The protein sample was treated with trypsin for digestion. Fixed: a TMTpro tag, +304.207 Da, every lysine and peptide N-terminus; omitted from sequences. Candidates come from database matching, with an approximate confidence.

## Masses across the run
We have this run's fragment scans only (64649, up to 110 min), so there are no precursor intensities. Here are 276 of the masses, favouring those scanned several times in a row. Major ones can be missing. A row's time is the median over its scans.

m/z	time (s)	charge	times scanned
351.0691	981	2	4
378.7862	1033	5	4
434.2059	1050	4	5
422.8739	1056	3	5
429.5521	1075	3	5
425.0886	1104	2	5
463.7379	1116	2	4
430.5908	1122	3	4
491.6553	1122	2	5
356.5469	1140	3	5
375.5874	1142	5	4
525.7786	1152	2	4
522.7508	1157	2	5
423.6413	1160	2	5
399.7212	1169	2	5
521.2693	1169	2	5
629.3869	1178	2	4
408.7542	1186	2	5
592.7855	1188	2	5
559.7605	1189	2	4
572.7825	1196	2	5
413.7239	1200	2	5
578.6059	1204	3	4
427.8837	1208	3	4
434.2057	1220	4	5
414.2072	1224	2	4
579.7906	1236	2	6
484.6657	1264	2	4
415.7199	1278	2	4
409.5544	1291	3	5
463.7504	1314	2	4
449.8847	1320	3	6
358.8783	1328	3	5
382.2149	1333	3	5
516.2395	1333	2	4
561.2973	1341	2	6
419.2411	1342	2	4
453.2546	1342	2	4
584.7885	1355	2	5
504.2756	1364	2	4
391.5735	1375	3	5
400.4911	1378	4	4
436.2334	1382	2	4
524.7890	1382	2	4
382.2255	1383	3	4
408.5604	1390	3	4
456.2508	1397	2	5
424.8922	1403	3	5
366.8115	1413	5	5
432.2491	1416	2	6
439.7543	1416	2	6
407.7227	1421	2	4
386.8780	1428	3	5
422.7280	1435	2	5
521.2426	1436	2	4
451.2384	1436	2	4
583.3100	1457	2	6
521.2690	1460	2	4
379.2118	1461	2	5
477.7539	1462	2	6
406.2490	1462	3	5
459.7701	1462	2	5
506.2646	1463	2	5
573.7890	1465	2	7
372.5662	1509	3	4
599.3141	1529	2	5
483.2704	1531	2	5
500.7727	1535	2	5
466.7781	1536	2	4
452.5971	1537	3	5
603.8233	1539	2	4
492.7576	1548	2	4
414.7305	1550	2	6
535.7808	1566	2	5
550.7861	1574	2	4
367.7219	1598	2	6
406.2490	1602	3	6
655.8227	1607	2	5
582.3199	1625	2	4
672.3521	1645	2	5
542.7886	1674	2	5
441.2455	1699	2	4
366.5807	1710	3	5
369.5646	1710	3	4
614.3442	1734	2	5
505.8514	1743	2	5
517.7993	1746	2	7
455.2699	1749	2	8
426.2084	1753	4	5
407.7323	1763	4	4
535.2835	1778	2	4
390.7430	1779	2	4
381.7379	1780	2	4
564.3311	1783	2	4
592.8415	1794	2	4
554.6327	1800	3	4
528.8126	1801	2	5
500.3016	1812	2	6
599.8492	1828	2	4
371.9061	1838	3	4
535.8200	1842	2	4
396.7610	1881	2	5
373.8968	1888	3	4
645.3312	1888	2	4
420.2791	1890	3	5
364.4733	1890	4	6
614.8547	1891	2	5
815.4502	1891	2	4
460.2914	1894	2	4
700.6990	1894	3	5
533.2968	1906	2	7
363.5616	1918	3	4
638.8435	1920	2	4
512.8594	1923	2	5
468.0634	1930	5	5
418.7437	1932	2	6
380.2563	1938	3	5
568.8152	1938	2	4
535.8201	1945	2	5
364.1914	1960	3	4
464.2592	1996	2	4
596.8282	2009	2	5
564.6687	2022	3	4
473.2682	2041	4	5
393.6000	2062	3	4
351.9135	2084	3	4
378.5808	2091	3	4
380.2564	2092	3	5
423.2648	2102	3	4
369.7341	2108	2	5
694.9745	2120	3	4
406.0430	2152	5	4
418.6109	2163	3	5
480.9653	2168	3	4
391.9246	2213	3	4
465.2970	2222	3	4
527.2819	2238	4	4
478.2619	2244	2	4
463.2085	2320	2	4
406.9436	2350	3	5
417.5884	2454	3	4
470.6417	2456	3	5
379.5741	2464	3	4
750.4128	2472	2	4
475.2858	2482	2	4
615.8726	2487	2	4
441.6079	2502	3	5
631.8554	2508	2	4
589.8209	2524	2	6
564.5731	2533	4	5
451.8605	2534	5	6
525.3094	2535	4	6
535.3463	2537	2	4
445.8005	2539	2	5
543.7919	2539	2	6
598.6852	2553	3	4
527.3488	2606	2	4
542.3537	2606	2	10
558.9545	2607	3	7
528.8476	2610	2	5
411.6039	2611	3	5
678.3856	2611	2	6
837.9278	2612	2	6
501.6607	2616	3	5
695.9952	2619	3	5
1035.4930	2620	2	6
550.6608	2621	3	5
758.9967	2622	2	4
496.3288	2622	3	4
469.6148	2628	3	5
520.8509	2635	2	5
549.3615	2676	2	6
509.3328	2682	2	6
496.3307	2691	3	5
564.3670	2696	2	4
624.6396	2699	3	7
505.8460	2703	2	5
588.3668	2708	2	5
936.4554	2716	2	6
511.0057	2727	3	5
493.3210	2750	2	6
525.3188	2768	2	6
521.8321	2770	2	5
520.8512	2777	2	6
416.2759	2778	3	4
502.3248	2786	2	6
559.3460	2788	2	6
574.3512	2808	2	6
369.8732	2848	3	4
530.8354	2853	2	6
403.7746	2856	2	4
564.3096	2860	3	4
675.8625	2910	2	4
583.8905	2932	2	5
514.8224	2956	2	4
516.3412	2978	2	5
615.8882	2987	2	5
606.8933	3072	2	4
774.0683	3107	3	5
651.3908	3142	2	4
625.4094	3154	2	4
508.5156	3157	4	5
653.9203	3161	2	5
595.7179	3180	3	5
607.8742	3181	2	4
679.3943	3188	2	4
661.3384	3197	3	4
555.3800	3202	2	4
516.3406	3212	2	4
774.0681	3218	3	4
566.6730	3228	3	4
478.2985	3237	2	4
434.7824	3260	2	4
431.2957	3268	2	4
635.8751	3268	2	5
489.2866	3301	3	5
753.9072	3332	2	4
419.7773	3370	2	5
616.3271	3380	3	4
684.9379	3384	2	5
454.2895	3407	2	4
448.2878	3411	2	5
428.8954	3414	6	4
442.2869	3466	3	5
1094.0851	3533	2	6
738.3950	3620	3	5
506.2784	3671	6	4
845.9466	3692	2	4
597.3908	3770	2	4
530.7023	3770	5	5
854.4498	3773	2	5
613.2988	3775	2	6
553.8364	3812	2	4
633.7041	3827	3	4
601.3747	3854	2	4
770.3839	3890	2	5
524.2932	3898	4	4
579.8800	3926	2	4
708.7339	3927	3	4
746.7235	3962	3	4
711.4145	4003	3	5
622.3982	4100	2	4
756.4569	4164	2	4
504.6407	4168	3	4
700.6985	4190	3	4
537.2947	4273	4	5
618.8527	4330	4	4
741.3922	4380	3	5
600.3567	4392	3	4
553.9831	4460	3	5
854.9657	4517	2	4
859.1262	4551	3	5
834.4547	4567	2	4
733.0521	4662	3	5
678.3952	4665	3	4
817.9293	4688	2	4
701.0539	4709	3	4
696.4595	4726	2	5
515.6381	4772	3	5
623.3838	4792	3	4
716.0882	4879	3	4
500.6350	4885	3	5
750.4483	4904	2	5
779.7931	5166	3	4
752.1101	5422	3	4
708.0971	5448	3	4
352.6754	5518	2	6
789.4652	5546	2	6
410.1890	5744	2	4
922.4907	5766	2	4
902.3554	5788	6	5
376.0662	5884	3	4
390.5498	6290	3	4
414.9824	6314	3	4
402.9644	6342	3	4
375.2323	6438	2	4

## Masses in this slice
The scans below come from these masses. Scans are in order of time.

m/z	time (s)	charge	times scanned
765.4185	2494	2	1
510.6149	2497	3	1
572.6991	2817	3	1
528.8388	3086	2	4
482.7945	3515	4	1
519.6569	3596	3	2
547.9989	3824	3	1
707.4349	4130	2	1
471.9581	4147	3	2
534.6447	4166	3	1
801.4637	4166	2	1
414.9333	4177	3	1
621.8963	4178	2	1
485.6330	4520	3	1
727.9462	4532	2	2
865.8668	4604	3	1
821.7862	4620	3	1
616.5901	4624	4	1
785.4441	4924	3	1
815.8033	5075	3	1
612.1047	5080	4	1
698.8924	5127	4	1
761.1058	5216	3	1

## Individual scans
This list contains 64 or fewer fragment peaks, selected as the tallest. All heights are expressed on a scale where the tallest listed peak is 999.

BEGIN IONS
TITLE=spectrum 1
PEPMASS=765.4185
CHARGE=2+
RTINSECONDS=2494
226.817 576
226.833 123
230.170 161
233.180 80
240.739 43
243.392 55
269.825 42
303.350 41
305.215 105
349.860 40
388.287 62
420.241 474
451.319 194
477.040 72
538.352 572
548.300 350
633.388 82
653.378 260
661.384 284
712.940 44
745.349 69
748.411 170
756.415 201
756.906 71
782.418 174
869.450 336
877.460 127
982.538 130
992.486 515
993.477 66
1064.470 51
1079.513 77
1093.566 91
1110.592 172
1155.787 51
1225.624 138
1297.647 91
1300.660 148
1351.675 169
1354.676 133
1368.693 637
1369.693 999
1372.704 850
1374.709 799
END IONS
Peak assignments:
305.215  intact tag
420.241  b1
451.319  y1
538.352  y2
548.300  b2
633.388  a3
653.378  y3
661.384  b3
748.411  b4
756.415  parent-H2O^2
756.906  parent-NH3^2
782.418  y4
869.450  y5
877.460  b5
982.538  y6
992.486  b6
1079.513  b7
1093.566  y7-NH3
1110.592  y7
Likeliest peptide: DQLSEDSK
Confidence in the match: very strong

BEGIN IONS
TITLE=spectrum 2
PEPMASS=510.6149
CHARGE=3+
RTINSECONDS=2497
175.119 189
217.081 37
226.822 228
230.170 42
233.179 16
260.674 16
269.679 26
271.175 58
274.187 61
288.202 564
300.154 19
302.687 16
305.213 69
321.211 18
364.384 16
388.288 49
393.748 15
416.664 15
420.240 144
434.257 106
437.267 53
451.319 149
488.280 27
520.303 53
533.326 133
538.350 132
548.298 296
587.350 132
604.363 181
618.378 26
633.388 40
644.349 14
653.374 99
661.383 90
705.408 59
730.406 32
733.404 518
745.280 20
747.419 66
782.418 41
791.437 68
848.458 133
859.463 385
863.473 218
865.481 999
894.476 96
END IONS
Same neutral mass as scan 1, in a different charge state and at about the same time. The peaks in common include that scan's b1, b2, b3, y1, y2, y3 and y4.
Peak assignments:
260.674  y2-H2O^2
269.679  y2^2
305.213  intact tag
420.240  b1
451.319  y1
520.303  a2
538.350  y2
548.298  b2
633.388  a3
644.349  b3-NH3
653.374  y3
661.383  b3
730.406  b4-H2O
782.418  y4
Likeliest peptide: DQLSEDSK
Confidence in the match: very strong

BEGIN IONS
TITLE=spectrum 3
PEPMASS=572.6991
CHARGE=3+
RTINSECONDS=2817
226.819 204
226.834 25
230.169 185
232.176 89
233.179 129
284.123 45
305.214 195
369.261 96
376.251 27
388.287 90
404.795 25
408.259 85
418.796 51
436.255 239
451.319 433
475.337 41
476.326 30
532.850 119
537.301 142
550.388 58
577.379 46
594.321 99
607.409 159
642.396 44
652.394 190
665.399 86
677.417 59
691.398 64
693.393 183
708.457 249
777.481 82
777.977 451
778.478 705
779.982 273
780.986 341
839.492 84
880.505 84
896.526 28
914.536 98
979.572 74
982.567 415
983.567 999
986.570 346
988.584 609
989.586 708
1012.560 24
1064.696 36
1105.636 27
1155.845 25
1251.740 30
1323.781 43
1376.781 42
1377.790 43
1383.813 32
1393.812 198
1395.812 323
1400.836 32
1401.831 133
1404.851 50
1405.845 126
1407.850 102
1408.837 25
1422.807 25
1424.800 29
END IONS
Peak assignments:
305.214  intact tag
369.261  b1^2
418.796  b2^2
451.319  y1
475.337  b3^2
532.850  b4^2
652.394  y3
880.505  y5
979.572  y6
1064.696  b4
Likeliest peptide: KVLDSNK
Confidence in the match: strong

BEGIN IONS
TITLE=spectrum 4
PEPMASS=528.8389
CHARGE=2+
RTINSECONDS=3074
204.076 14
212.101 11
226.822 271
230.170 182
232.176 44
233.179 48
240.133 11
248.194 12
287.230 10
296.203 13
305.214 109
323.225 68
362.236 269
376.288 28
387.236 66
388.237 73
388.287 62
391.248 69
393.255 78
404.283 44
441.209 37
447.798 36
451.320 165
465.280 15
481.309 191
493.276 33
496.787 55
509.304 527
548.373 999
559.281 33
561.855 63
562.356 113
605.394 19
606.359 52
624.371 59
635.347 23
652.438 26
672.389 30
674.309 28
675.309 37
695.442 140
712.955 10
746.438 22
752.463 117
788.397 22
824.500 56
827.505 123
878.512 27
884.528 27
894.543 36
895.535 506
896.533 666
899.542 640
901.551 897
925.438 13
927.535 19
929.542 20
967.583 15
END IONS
Peak assignments: no ion series assigned
Likeliest peptide: unidentified

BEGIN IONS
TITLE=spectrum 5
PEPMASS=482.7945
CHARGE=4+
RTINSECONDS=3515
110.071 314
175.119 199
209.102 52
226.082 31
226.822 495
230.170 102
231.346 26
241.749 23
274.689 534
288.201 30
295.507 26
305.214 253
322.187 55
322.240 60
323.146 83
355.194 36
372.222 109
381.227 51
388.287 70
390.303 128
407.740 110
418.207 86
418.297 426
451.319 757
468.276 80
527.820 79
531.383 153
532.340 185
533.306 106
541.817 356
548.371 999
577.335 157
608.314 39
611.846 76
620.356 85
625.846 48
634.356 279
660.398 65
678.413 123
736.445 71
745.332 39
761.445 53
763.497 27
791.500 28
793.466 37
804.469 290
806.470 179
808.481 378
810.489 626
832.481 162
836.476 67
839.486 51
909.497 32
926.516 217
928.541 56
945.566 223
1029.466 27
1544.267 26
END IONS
Peak assignments:
110.071  immonium H
209.102  int HA
274.689  y2^2
305.214  intact tag
322.187  int ALH
323.146  int HAN
390.303  a1
418.297  b1
451.319  y1
532.340  b2
533.306  b7-NH3^2
541.817  b7^2
548.371  y2
577.335  b8^2
625.846  b9-NH3^2
634.356  b9^2
660.398  b3
761.445  b4
832.481  b5
928.541  b6-NH3
945.566  b6
Likeliest peptide: INQTALHANIPK
Confidence in the match: very strong

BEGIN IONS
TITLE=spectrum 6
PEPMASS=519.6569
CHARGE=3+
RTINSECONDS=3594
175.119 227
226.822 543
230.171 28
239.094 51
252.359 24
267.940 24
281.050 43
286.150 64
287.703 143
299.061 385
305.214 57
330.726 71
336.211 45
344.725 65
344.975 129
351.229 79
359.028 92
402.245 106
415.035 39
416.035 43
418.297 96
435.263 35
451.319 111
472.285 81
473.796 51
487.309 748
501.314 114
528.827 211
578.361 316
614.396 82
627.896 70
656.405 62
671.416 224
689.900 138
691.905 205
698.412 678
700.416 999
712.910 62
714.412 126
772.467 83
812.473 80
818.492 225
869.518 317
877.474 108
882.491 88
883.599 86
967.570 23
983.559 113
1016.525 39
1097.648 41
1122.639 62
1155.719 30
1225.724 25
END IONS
Peak assignments:
175.119  y1
286.150  y3-NH3
287.703  b2^2
305.214  intact tag
336.211  b3-NH3^2
344.725  b3^2
402.245  y4
418.297  b1
435.263  y9^2
472.285  b6^2
501.314  y5
528.827  b7^2
578.361  b8^2
614.396  y6
627.896  b9^2
656.405  b10^2
671.416  b3-NH3
772.467  y8
869.518  y9
983.559  y10
1122.639  y11-NH3
1155.719  b8
Likeliest peptide: IRNPASLVVGAR
Confidence in the match: very strong

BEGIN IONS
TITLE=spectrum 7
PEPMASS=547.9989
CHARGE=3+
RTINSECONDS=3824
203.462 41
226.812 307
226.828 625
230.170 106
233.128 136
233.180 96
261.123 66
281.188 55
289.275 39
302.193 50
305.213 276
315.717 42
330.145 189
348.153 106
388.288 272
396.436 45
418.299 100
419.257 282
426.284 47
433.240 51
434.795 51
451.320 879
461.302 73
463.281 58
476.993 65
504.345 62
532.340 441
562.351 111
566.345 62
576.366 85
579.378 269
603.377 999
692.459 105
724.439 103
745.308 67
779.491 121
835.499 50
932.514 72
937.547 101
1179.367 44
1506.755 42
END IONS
Peak assignments:
233.128  int PY-CO
261.123  int PY
305.213  intact tag
330.145  int PYS-H2O
348.153  int PYS
419.257  b1
451.320  y1
504.345  a2
532.340  b2
562.351  y2-NH3
579.378  y2
603.377  b3
692.459  y3
779.491  y4
932.514  b6-H2O
Likeliest peptide: NLAPYSLQK
Confidence in the match: very strong

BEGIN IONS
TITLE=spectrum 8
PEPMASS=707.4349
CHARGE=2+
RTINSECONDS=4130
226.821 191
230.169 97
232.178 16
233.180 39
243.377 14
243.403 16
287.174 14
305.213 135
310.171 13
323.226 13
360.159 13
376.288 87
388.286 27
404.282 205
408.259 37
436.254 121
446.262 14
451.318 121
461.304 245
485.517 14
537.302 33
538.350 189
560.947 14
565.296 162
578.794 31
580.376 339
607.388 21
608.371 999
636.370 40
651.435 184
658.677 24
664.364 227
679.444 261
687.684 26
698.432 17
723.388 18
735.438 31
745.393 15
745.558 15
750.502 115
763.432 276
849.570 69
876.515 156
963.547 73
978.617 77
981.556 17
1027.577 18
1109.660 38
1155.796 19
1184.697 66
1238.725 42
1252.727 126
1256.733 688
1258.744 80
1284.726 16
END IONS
Peak assignments:
305.213  intact tag
408.259  a1
436.254  b1
451.318  y1
537.302  a2
538.350  y2
565.296  b2
636.370  a3
651.435  y3
664.364  b3
698.432  parent-H2O^2
735.438  a4
750.502  y4
763.432  b4
849.570  y5
876.515  b5
963.547  b6
978.617  y6
Likeliest peptide: MEVVLSK
Confidence in the match: very strong

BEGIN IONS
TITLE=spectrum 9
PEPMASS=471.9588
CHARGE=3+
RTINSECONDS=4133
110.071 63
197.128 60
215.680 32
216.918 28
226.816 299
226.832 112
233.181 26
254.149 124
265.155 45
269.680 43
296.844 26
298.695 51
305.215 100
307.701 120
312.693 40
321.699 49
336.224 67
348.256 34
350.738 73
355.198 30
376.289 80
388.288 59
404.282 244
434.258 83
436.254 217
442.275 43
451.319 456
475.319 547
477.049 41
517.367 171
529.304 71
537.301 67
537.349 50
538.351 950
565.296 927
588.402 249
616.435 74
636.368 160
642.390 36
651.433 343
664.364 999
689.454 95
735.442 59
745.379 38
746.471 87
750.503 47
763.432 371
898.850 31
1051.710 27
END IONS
Same neutral mass as scan 8, in a different charge state and at about the same time. Recurring here: that scan's b1, b2, b3, b4, y1, y2, y3 and y4.
Peak assignments:
269.680  y2^2
305.215  intact tag
436.254  b1
451.319  y1
537.301  a2
538.351  y2
565.296  b2
636.368  a3
651.433  y3
664.364  b3
735.442  a4
750.503  y4
763.432  b4
Likeliest peptide: MEVVLSK
Confidence in the match: very strong

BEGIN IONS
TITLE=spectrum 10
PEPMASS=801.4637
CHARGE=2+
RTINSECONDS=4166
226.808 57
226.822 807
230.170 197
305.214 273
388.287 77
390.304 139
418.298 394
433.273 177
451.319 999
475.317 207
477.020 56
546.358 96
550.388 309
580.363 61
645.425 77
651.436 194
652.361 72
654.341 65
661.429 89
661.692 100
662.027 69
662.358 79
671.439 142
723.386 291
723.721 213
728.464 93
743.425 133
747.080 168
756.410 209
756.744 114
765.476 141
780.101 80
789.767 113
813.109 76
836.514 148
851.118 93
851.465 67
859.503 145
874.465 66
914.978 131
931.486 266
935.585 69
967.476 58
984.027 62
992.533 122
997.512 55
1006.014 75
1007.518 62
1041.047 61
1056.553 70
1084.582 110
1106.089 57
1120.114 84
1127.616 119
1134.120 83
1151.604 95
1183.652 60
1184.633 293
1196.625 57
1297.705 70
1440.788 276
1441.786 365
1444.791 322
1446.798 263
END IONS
Peak assignments:
305.214  intact tag
390.304  a1
418.298  b1
451.319  y1
475.317  b2
580.363  y2
671.439  b4
728.464  b5
743.425  y3
859.503  b6
874.465  y4
931.486  y5
1127.616  y7
1151.604  b8
1184.633  y8
Likeliest peptide: LGPVGMYEK
Confidence in the match: very strong

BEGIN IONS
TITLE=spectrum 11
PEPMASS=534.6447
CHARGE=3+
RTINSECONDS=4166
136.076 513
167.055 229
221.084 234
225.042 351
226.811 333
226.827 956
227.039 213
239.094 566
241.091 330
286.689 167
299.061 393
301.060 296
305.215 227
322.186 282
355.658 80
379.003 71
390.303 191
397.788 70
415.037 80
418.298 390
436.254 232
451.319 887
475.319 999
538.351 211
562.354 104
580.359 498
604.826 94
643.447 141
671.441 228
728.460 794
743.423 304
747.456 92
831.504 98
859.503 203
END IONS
Same neutral mass as scan 10, at another charge and at about the same time. The peaks in common include scan 10's b1, b2, b4, b5, b6, y1, y2 and y3.
Peak assignments:
136.076  immonium Y
305.215  intact tag
390.303  a1
418.298  b1
451.319  y1
475.319  b2
562.354  y2-H2O
580.359  y2
643.447  a4
671.441  b4
728.460  b5
743.423  y3
831.504  a6
859.503  b6
Likeliest peptide: LGPVGMYEK
Confidence in the match: very strong

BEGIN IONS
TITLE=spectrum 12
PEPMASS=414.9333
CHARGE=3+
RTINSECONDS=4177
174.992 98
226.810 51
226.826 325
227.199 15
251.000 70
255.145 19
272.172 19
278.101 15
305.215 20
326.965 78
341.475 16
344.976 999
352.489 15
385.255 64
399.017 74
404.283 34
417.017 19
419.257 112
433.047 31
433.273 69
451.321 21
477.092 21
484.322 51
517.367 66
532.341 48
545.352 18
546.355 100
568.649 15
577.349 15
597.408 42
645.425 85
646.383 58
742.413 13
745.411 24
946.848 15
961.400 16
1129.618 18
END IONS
Peak assignments:
255.145  y2-NH3
272.172  y2
305.215  intact tag
385.255  y3
419.257  b1
484.322  y4
532.341  b2
597.408  y5
646.383  b3
Likeliest peptide: NINLVIPR
Confidence in the match: strong

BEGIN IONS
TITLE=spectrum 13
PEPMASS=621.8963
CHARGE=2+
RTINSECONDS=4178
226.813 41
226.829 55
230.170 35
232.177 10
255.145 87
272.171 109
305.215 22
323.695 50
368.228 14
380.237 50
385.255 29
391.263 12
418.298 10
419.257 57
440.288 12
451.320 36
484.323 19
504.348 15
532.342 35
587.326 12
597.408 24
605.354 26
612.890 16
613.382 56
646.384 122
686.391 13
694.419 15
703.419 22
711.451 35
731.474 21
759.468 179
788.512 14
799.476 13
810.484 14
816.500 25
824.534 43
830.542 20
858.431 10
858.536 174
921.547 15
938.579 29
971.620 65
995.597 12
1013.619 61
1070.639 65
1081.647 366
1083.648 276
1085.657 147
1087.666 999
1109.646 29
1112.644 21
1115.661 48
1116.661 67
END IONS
Same neutral mass as scan 12, at another charge and at about the same time. Recurring here: that scan's b1, b2, b3, y2, y3, y4 and y5.
Peak assignments:
255.145  y2-NH3
272.171  y2
305.215  intact tag
368.228  y3-NH3
385.255  y3
391.263  a1
419.257  b1
440.288  int INLV
484.323  y4
504.348  a2
532.342  b2
597.408  y5
612.890  parent-H2O^2
613.382  parent-NH3^2
646.384  b3
694.419  y6-NH3
711.451  y6
731.474  a4
759.468  b4
824.534  y7
830.542  a5
858.536  b5
971.620  b6
Likeliest peptide: NINLVIPR
Confidence in the match: very strong

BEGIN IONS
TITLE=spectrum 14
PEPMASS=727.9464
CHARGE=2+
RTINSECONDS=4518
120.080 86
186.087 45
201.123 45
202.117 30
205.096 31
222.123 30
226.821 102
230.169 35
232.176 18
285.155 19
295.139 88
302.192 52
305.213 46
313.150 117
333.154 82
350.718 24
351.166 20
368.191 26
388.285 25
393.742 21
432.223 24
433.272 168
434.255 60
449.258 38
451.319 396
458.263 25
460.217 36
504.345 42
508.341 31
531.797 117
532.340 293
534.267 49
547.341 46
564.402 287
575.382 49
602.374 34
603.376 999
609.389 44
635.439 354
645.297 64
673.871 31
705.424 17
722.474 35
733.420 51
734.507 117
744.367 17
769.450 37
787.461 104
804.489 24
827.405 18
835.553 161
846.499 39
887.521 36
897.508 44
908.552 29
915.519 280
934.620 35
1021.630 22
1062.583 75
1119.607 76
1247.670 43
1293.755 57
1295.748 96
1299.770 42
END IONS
Peak assignments:
305.213  intact tag
434.255  b1
451.319  y1
508.341  y2
547.341  b2
609.389  y3
705.424  a3
722.474  y4
733.420  b3
846.499  b4
908.552  y5
1021.630  y6
Likeliest peptide: ELWLTGK
Confidence in the match: strong
Probably co-isolated: QVAPSQFGQVTVALK, charge 3, m/z 727.77; its peaks: b2 532.340, y2 564.402, b3 603.376, y3 635.439, y4 734.507, b5 787.461, y5 835.553, b6 915.519, y6 934.620, b7 1062.583, b8 1119.607, b9 1247.670

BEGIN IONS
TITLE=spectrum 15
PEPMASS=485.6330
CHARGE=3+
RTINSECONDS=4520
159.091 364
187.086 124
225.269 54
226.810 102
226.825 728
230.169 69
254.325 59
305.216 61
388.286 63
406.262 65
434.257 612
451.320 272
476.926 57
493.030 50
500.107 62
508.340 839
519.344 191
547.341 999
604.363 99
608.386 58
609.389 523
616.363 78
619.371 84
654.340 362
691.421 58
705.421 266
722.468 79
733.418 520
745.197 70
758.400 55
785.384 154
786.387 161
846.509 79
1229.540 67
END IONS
Same neutral mass as scan 14, in a different charge state and at about the same time. Recurring here: scan 14's b1, b2, b3, b4, y1, y2, y3 and y4.
Peak assignments:
159.091  immonium W
305.216  intact tag
406.262  a1
434.257  b1
451.320  y1
508.340  y2
519.344  a2
547.341  b2
609.389  y3
705.421  a3
722.468  y4
733.418  b3
846.509  b4
Likeliest peptide: ELWLTGK
Confidence in the match: very strong

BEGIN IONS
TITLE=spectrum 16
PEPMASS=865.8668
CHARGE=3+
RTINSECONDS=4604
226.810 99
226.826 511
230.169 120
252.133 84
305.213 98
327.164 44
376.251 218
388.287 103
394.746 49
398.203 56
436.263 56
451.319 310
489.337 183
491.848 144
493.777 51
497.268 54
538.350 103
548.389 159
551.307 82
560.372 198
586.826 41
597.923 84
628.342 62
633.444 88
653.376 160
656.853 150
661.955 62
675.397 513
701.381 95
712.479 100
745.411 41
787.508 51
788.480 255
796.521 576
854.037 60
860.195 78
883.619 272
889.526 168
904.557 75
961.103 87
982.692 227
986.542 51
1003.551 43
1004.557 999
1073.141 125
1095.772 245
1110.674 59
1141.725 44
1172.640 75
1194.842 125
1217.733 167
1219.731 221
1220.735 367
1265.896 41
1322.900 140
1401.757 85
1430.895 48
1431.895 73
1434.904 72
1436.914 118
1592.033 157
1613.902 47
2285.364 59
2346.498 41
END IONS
Peak assignments:
305.213  intact tag
327.164  int PATG
376.251  b1
398.203  int PATGA
451.319  y1
489.337  b2
491.848  y3^2
497.268  int PATGAV
548.389  y4^2
560.372  b3
597.923  y5^2
633.444  y6^2
661.955  y7^2
675.397  b4
712.479  y8^2
787.508  y10-H2O^2
788.480  b5
796.521  y10^2
854.037  y11^2
860.195  parent-NH3^3
883.619  y2
889.526  b6
904.557  y12^2
961.103  y13^2
982.692  y3
986.542  b7-H2O
1004.557  b7
1073.141  b16^2
1095.772  y4
1110.674  y16^2
1172.640  b9
1194.842  y5
1322.900  y7
1401.757  b12
1592.033  y10
1613.902  b14
Likeliest peptide: ALADITDPATGAVIVKK
Confidence in the match: very strong

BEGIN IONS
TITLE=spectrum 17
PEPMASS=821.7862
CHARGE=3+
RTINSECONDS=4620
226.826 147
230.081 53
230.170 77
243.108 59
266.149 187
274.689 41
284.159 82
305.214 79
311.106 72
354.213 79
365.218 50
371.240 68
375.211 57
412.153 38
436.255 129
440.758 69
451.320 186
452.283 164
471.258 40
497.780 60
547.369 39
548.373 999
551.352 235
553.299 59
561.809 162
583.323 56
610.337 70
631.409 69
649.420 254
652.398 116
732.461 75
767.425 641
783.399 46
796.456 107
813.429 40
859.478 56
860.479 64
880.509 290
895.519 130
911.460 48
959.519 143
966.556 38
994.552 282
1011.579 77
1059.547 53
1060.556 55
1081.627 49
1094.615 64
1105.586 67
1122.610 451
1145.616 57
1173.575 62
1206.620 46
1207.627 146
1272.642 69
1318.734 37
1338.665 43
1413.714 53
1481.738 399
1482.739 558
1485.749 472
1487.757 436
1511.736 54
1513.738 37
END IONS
Peak assignments:
243.108  int NQ
266.149  int PVS-H2O
274.689  y2^2
284.159  int PVS
305.214  intact tag
311.106  int YM[Oxidation]
412.153  int YM[Oxidation]T
451.320  y1
452.283  b1
471.258  y5-H2O^2
548.373  y2
551.352  b2
631.409  y3-H2O
649.420  y3
652.398  b3
732.461  y4-CH4SO
767.425  b4
796.456  y4
880.509  b5
895.519  y5-CH4SO
959.519  y5
966.556  a6
994.552  b6
1081.627  y7-CH4SO
1094.615  a7
1105.586  b7-NH3
1122.610  b7
1145.616  y7
1318.734  b9
Likeliest peptide: FVTDLNQPVSVYM[Oxidation]TPK
Confidence in the match: very strong
Probably co-isolated: MFAEQFNVPVR, charge 2, m/z 821.44; its peaks: y3 371.240, b2 583.323, b4 783.399, y7 859.478, b5 911.460, y10 1206.620

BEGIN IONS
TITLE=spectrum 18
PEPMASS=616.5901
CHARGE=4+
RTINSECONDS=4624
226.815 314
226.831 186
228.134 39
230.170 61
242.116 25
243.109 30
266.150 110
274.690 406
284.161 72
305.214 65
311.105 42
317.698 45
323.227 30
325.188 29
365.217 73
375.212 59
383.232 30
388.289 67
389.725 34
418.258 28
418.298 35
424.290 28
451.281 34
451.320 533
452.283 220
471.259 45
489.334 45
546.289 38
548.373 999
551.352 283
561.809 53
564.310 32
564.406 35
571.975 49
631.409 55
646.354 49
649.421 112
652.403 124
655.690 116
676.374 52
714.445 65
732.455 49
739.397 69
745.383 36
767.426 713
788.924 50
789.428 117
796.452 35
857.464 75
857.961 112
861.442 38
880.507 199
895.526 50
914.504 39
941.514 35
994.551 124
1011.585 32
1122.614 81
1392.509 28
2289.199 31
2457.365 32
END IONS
The same neutral mass as scan 17, in a different charge state and at about the same time. Shared peaks include scan 17's b5, b6, b7, y1, y2, y2^2, y3 and y4.
Peak assignments:
228.134  int LN
243.109  int NQ
266.150  int PVS-H2O
274.690  y2^2
284.161  int PVS
305.214  intact tag
311.105  int YM[Oxidation]
325.188  int QPV
383.232  int PVSV
389.725  y4-H2O^2
424.290  a1
451.320  y1
452.283  b1
471.259  y5-H2O^2
546.289  int PVSVY
548.373  y2
551.352  b2
564.310  y7-H2O^2
631.409  y3-H2O
649.421  y3
652.403  b3
732.455  y4-CH4SO
767.426  b4
796.452  y4
880.507  b5
895.526  y5-CH4SO
941.514  y5-H2O
994.551  b6
1122.614  b7
Likeliest peptide: FVTDLNQPVSVYM[Oxidation]TPK
Confidence in the match: very strong

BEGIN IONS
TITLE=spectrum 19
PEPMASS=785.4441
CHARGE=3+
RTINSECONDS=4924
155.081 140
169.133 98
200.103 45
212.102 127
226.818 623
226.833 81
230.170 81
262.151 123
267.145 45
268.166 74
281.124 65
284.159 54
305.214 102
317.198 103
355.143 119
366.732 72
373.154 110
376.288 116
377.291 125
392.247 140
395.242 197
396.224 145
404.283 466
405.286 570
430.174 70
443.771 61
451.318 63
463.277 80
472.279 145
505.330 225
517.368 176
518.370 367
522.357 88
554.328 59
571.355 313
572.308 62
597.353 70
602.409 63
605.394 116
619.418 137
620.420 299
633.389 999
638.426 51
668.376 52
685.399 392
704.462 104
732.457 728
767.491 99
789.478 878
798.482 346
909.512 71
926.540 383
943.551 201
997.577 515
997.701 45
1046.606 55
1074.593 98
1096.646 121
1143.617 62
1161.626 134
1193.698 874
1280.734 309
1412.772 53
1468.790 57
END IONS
Peak assignments:
155.081  int GP
200.103  int AQ
212.102  int NP
262.151  y2
268.166  int PVA
284.159  int SPV
305.214  intact tag
373.154  int PGMS
392.247  b1
396.224  int PVAQ
505.330  b2
554.328  y5-NH3
571.355  y5
597.353  y11^2
605.394  a3
633.389  b3
668.376  y6-NH3
685.399  y6
704.462  a4
732.457  b4
789.478  b5
798.482  y7
909.512  y8-NH3
926.540  y8
943.551  b7
997.577  y9
1074.593  b8
1096.646  y10
1143.617  b9-H2O
1161.626  b9
1193.698  y11
1280.734  y12
1468.790  y14
Likeliest peptide: SLQVGPGMSPVAQINPLVSR
Confidence in the match: very strong

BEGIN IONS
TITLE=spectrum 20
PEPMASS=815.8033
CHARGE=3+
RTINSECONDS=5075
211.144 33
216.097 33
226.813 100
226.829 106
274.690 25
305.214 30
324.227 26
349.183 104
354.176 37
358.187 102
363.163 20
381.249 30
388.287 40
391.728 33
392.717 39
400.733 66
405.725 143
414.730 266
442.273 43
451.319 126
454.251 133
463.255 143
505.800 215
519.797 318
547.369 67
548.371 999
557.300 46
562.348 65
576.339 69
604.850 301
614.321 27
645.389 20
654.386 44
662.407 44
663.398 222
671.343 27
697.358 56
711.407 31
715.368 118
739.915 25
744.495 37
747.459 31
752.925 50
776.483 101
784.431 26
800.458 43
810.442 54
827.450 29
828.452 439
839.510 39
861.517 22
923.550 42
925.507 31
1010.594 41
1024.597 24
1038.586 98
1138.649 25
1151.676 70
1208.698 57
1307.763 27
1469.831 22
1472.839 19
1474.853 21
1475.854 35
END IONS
Peak assignments:
211.144  int LP
216.097  int NT
274.690  y2^2
305.214  intact tag
324.227  int LPI
349.183  b4-H2O^2
358.187  b4^2
363.163  int NTF
381.249  int PIIG
405.725  b5-H2O^2
414.730  b5^2
442.273  b1
451.319  y1
454.251  b6-H2O^2
463.255  b6^2
519.797  b7^2
548.371  y2
557.300  b2
576.339  b8^2
604.850  b9^2
614.321  b3
645.389  y3-H2O
654.386  b10^2
663.398  y3
697.358  b4-H2O
711.407  b11^2
715.368  b4
752.925  b12-H2O^2
776.483  y4
800.458  a5
810.442  b5-H2O
828.452  b5
923.550  y5
925.507  b6
1010.594  a7
1024.597  y6
1038.586  b7
1138.649  y7
1151.676  b8
1208.698  b9
1307.763  b10
Likeliest peptide: HDGTLPIIGVNTFIDPK
Confidence in the match: very strong

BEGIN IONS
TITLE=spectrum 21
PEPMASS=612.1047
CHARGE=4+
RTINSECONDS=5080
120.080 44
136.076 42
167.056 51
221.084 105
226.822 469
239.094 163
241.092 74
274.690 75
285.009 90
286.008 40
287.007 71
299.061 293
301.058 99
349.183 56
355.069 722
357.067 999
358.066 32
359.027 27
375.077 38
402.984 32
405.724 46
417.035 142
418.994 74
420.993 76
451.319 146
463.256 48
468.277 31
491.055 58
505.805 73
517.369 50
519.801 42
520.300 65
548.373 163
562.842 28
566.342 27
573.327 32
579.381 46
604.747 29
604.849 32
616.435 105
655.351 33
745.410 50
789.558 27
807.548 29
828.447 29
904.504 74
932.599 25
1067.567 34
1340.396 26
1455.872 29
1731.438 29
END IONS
Same neutral mass as scan 20, in a different charge state and at about the same time. Shared peaks include that scan's b5, b6^2, b7^2, b9^2, y1, y2 and y2^2.
Peak assignments:
120.080  immonium F
274.690  y2^2
349.183  b4-H2O^2
405.724  b5-H2O^2
451.319  y1
463.256  b6^2
519.801  b7^2
548.373  y2
604.849  b9^2
828.447  b5
Likeliest peptide: HDGTLPIIGVNTFIDPK
Confidence in the match: strong

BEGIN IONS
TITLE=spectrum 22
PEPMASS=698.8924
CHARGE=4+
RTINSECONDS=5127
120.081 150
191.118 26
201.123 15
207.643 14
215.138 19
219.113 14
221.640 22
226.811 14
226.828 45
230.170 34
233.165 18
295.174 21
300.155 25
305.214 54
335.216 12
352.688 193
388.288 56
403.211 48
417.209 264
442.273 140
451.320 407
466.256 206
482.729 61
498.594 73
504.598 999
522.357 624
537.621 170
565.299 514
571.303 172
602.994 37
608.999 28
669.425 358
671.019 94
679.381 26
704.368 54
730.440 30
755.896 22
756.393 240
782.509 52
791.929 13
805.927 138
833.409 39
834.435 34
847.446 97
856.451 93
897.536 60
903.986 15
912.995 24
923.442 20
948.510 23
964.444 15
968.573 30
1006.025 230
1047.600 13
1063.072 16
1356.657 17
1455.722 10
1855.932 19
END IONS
Peak assignments:
120.081  immonium F
191.118  int FA-CO
201.123  int VT
215.138  int TI
219.113  int FA
221.640  b1^2
295.174  b2^2
300.155  int IAD
305.214  intact tag
335.216  y3^2
352.688  b3^2
417.209  b4^2
442.273  b1
451.320  y1
466.256  b6^3
482.729  b5^2
504.598  b7^3
522.357  y2
537.621  b8^3
571.303  b9^3
608.999  b10^3
669.425  y3
671.019  b12^3
679.381  int MKD
704.368  b3
756.393  b7^2
782.509  y4
805.927  b8^2
833.409  b4
847.446  b9-H2O^2
856.451  b9^2
897.536  y5
903.986  b10-H2O^2
912.995  b10^2
948.510  b11^2
964.444  b5
968.573  y6
1006.025  b12^2
Likeliest peptide: HFDEMKDVTIADLFAK
Confidence in the match: very strong

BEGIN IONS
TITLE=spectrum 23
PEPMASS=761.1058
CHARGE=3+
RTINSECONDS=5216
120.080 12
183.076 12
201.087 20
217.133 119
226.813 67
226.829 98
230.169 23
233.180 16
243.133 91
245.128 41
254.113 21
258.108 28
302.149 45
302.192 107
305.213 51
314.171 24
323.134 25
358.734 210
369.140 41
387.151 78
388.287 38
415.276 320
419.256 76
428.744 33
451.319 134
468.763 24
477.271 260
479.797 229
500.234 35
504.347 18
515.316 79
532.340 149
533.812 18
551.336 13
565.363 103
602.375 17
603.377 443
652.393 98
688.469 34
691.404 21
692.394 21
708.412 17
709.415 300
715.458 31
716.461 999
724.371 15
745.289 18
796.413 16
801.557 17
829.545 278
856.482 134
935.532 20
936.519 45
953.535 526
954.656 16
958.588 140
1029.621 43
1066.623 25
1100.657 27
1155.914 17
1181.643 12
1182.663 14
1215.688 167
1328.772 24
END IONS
Peak assignments:
120.080  immonium F
183.076  int EA-H2O
201.087  int EA
217.133  int PF-CO
243.133  int IE
245.128  int PF
258.108  int AAD
302.149  int PFG
305.213  intact tag
314.171  int IEA
387.151  int EAAD
419.256  b1
428.744  y5^2
451.319  y1
468.763  y6-NH3^2
477.271  y6^2
504.347  a2
515.316  b2-NH3
532.340  b2
533.812  y7^2
565.363  y2
603.377  b3
652.393  y3
688.469  a4
691.404  y4-H2O
692.394  y4-NH3
709.415  y4
716.461  b4
829.545  b5
856.482  y5
935.532  y6-H2O
953.535  y6
958.588  b6
1029.621  b7
1066.623  y7
1100.657  b8
1181.643  y8
1215.688  b9
1328.772  b10
Likeliest peptide: NIALIEAADLPFGSNK
Confidence in the match: very strong

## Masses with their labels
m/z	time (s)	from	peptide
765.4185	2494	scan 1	DQLSEDSK
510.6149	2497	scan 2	DQLSEDSK
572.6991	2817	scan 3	KVLDSNK
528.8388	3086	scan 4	unlabelled
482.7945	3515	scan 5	INQTALHANIPK
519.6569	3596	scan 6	IRNPASLVVGAR
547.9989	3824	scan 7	NLAPYSLQK
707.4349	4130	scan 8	MEVVLSK
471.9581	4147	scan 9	MEVVLSK
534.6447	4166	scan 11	LGPVGMYEK
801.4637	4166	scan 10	LGPVGMYEK
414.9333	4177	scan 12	NINLVIPR
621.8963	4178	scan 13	NINLVIPR
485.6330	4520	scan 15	ELWLTGK
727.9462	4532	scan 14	ELWLTGK
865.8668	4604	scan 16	ALADITDPATGAVIVKK
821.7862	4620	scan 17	FVTDLNQPVSVYM[Oxidation]TPK
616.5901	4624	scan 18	FVTDLNQPVSVYM[Oxidation]TPK
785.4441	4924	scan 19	SLQVGPGMSPVAQINPLVSR
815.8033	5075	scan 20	HDGTLPIIGVNTFIDPK
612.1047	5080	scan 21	HDGTLPIIGVNTFIDPK
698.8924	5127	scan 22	HFDEMKDVTIADLFAK
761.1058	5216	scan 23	NIALIEAADLPFGSNK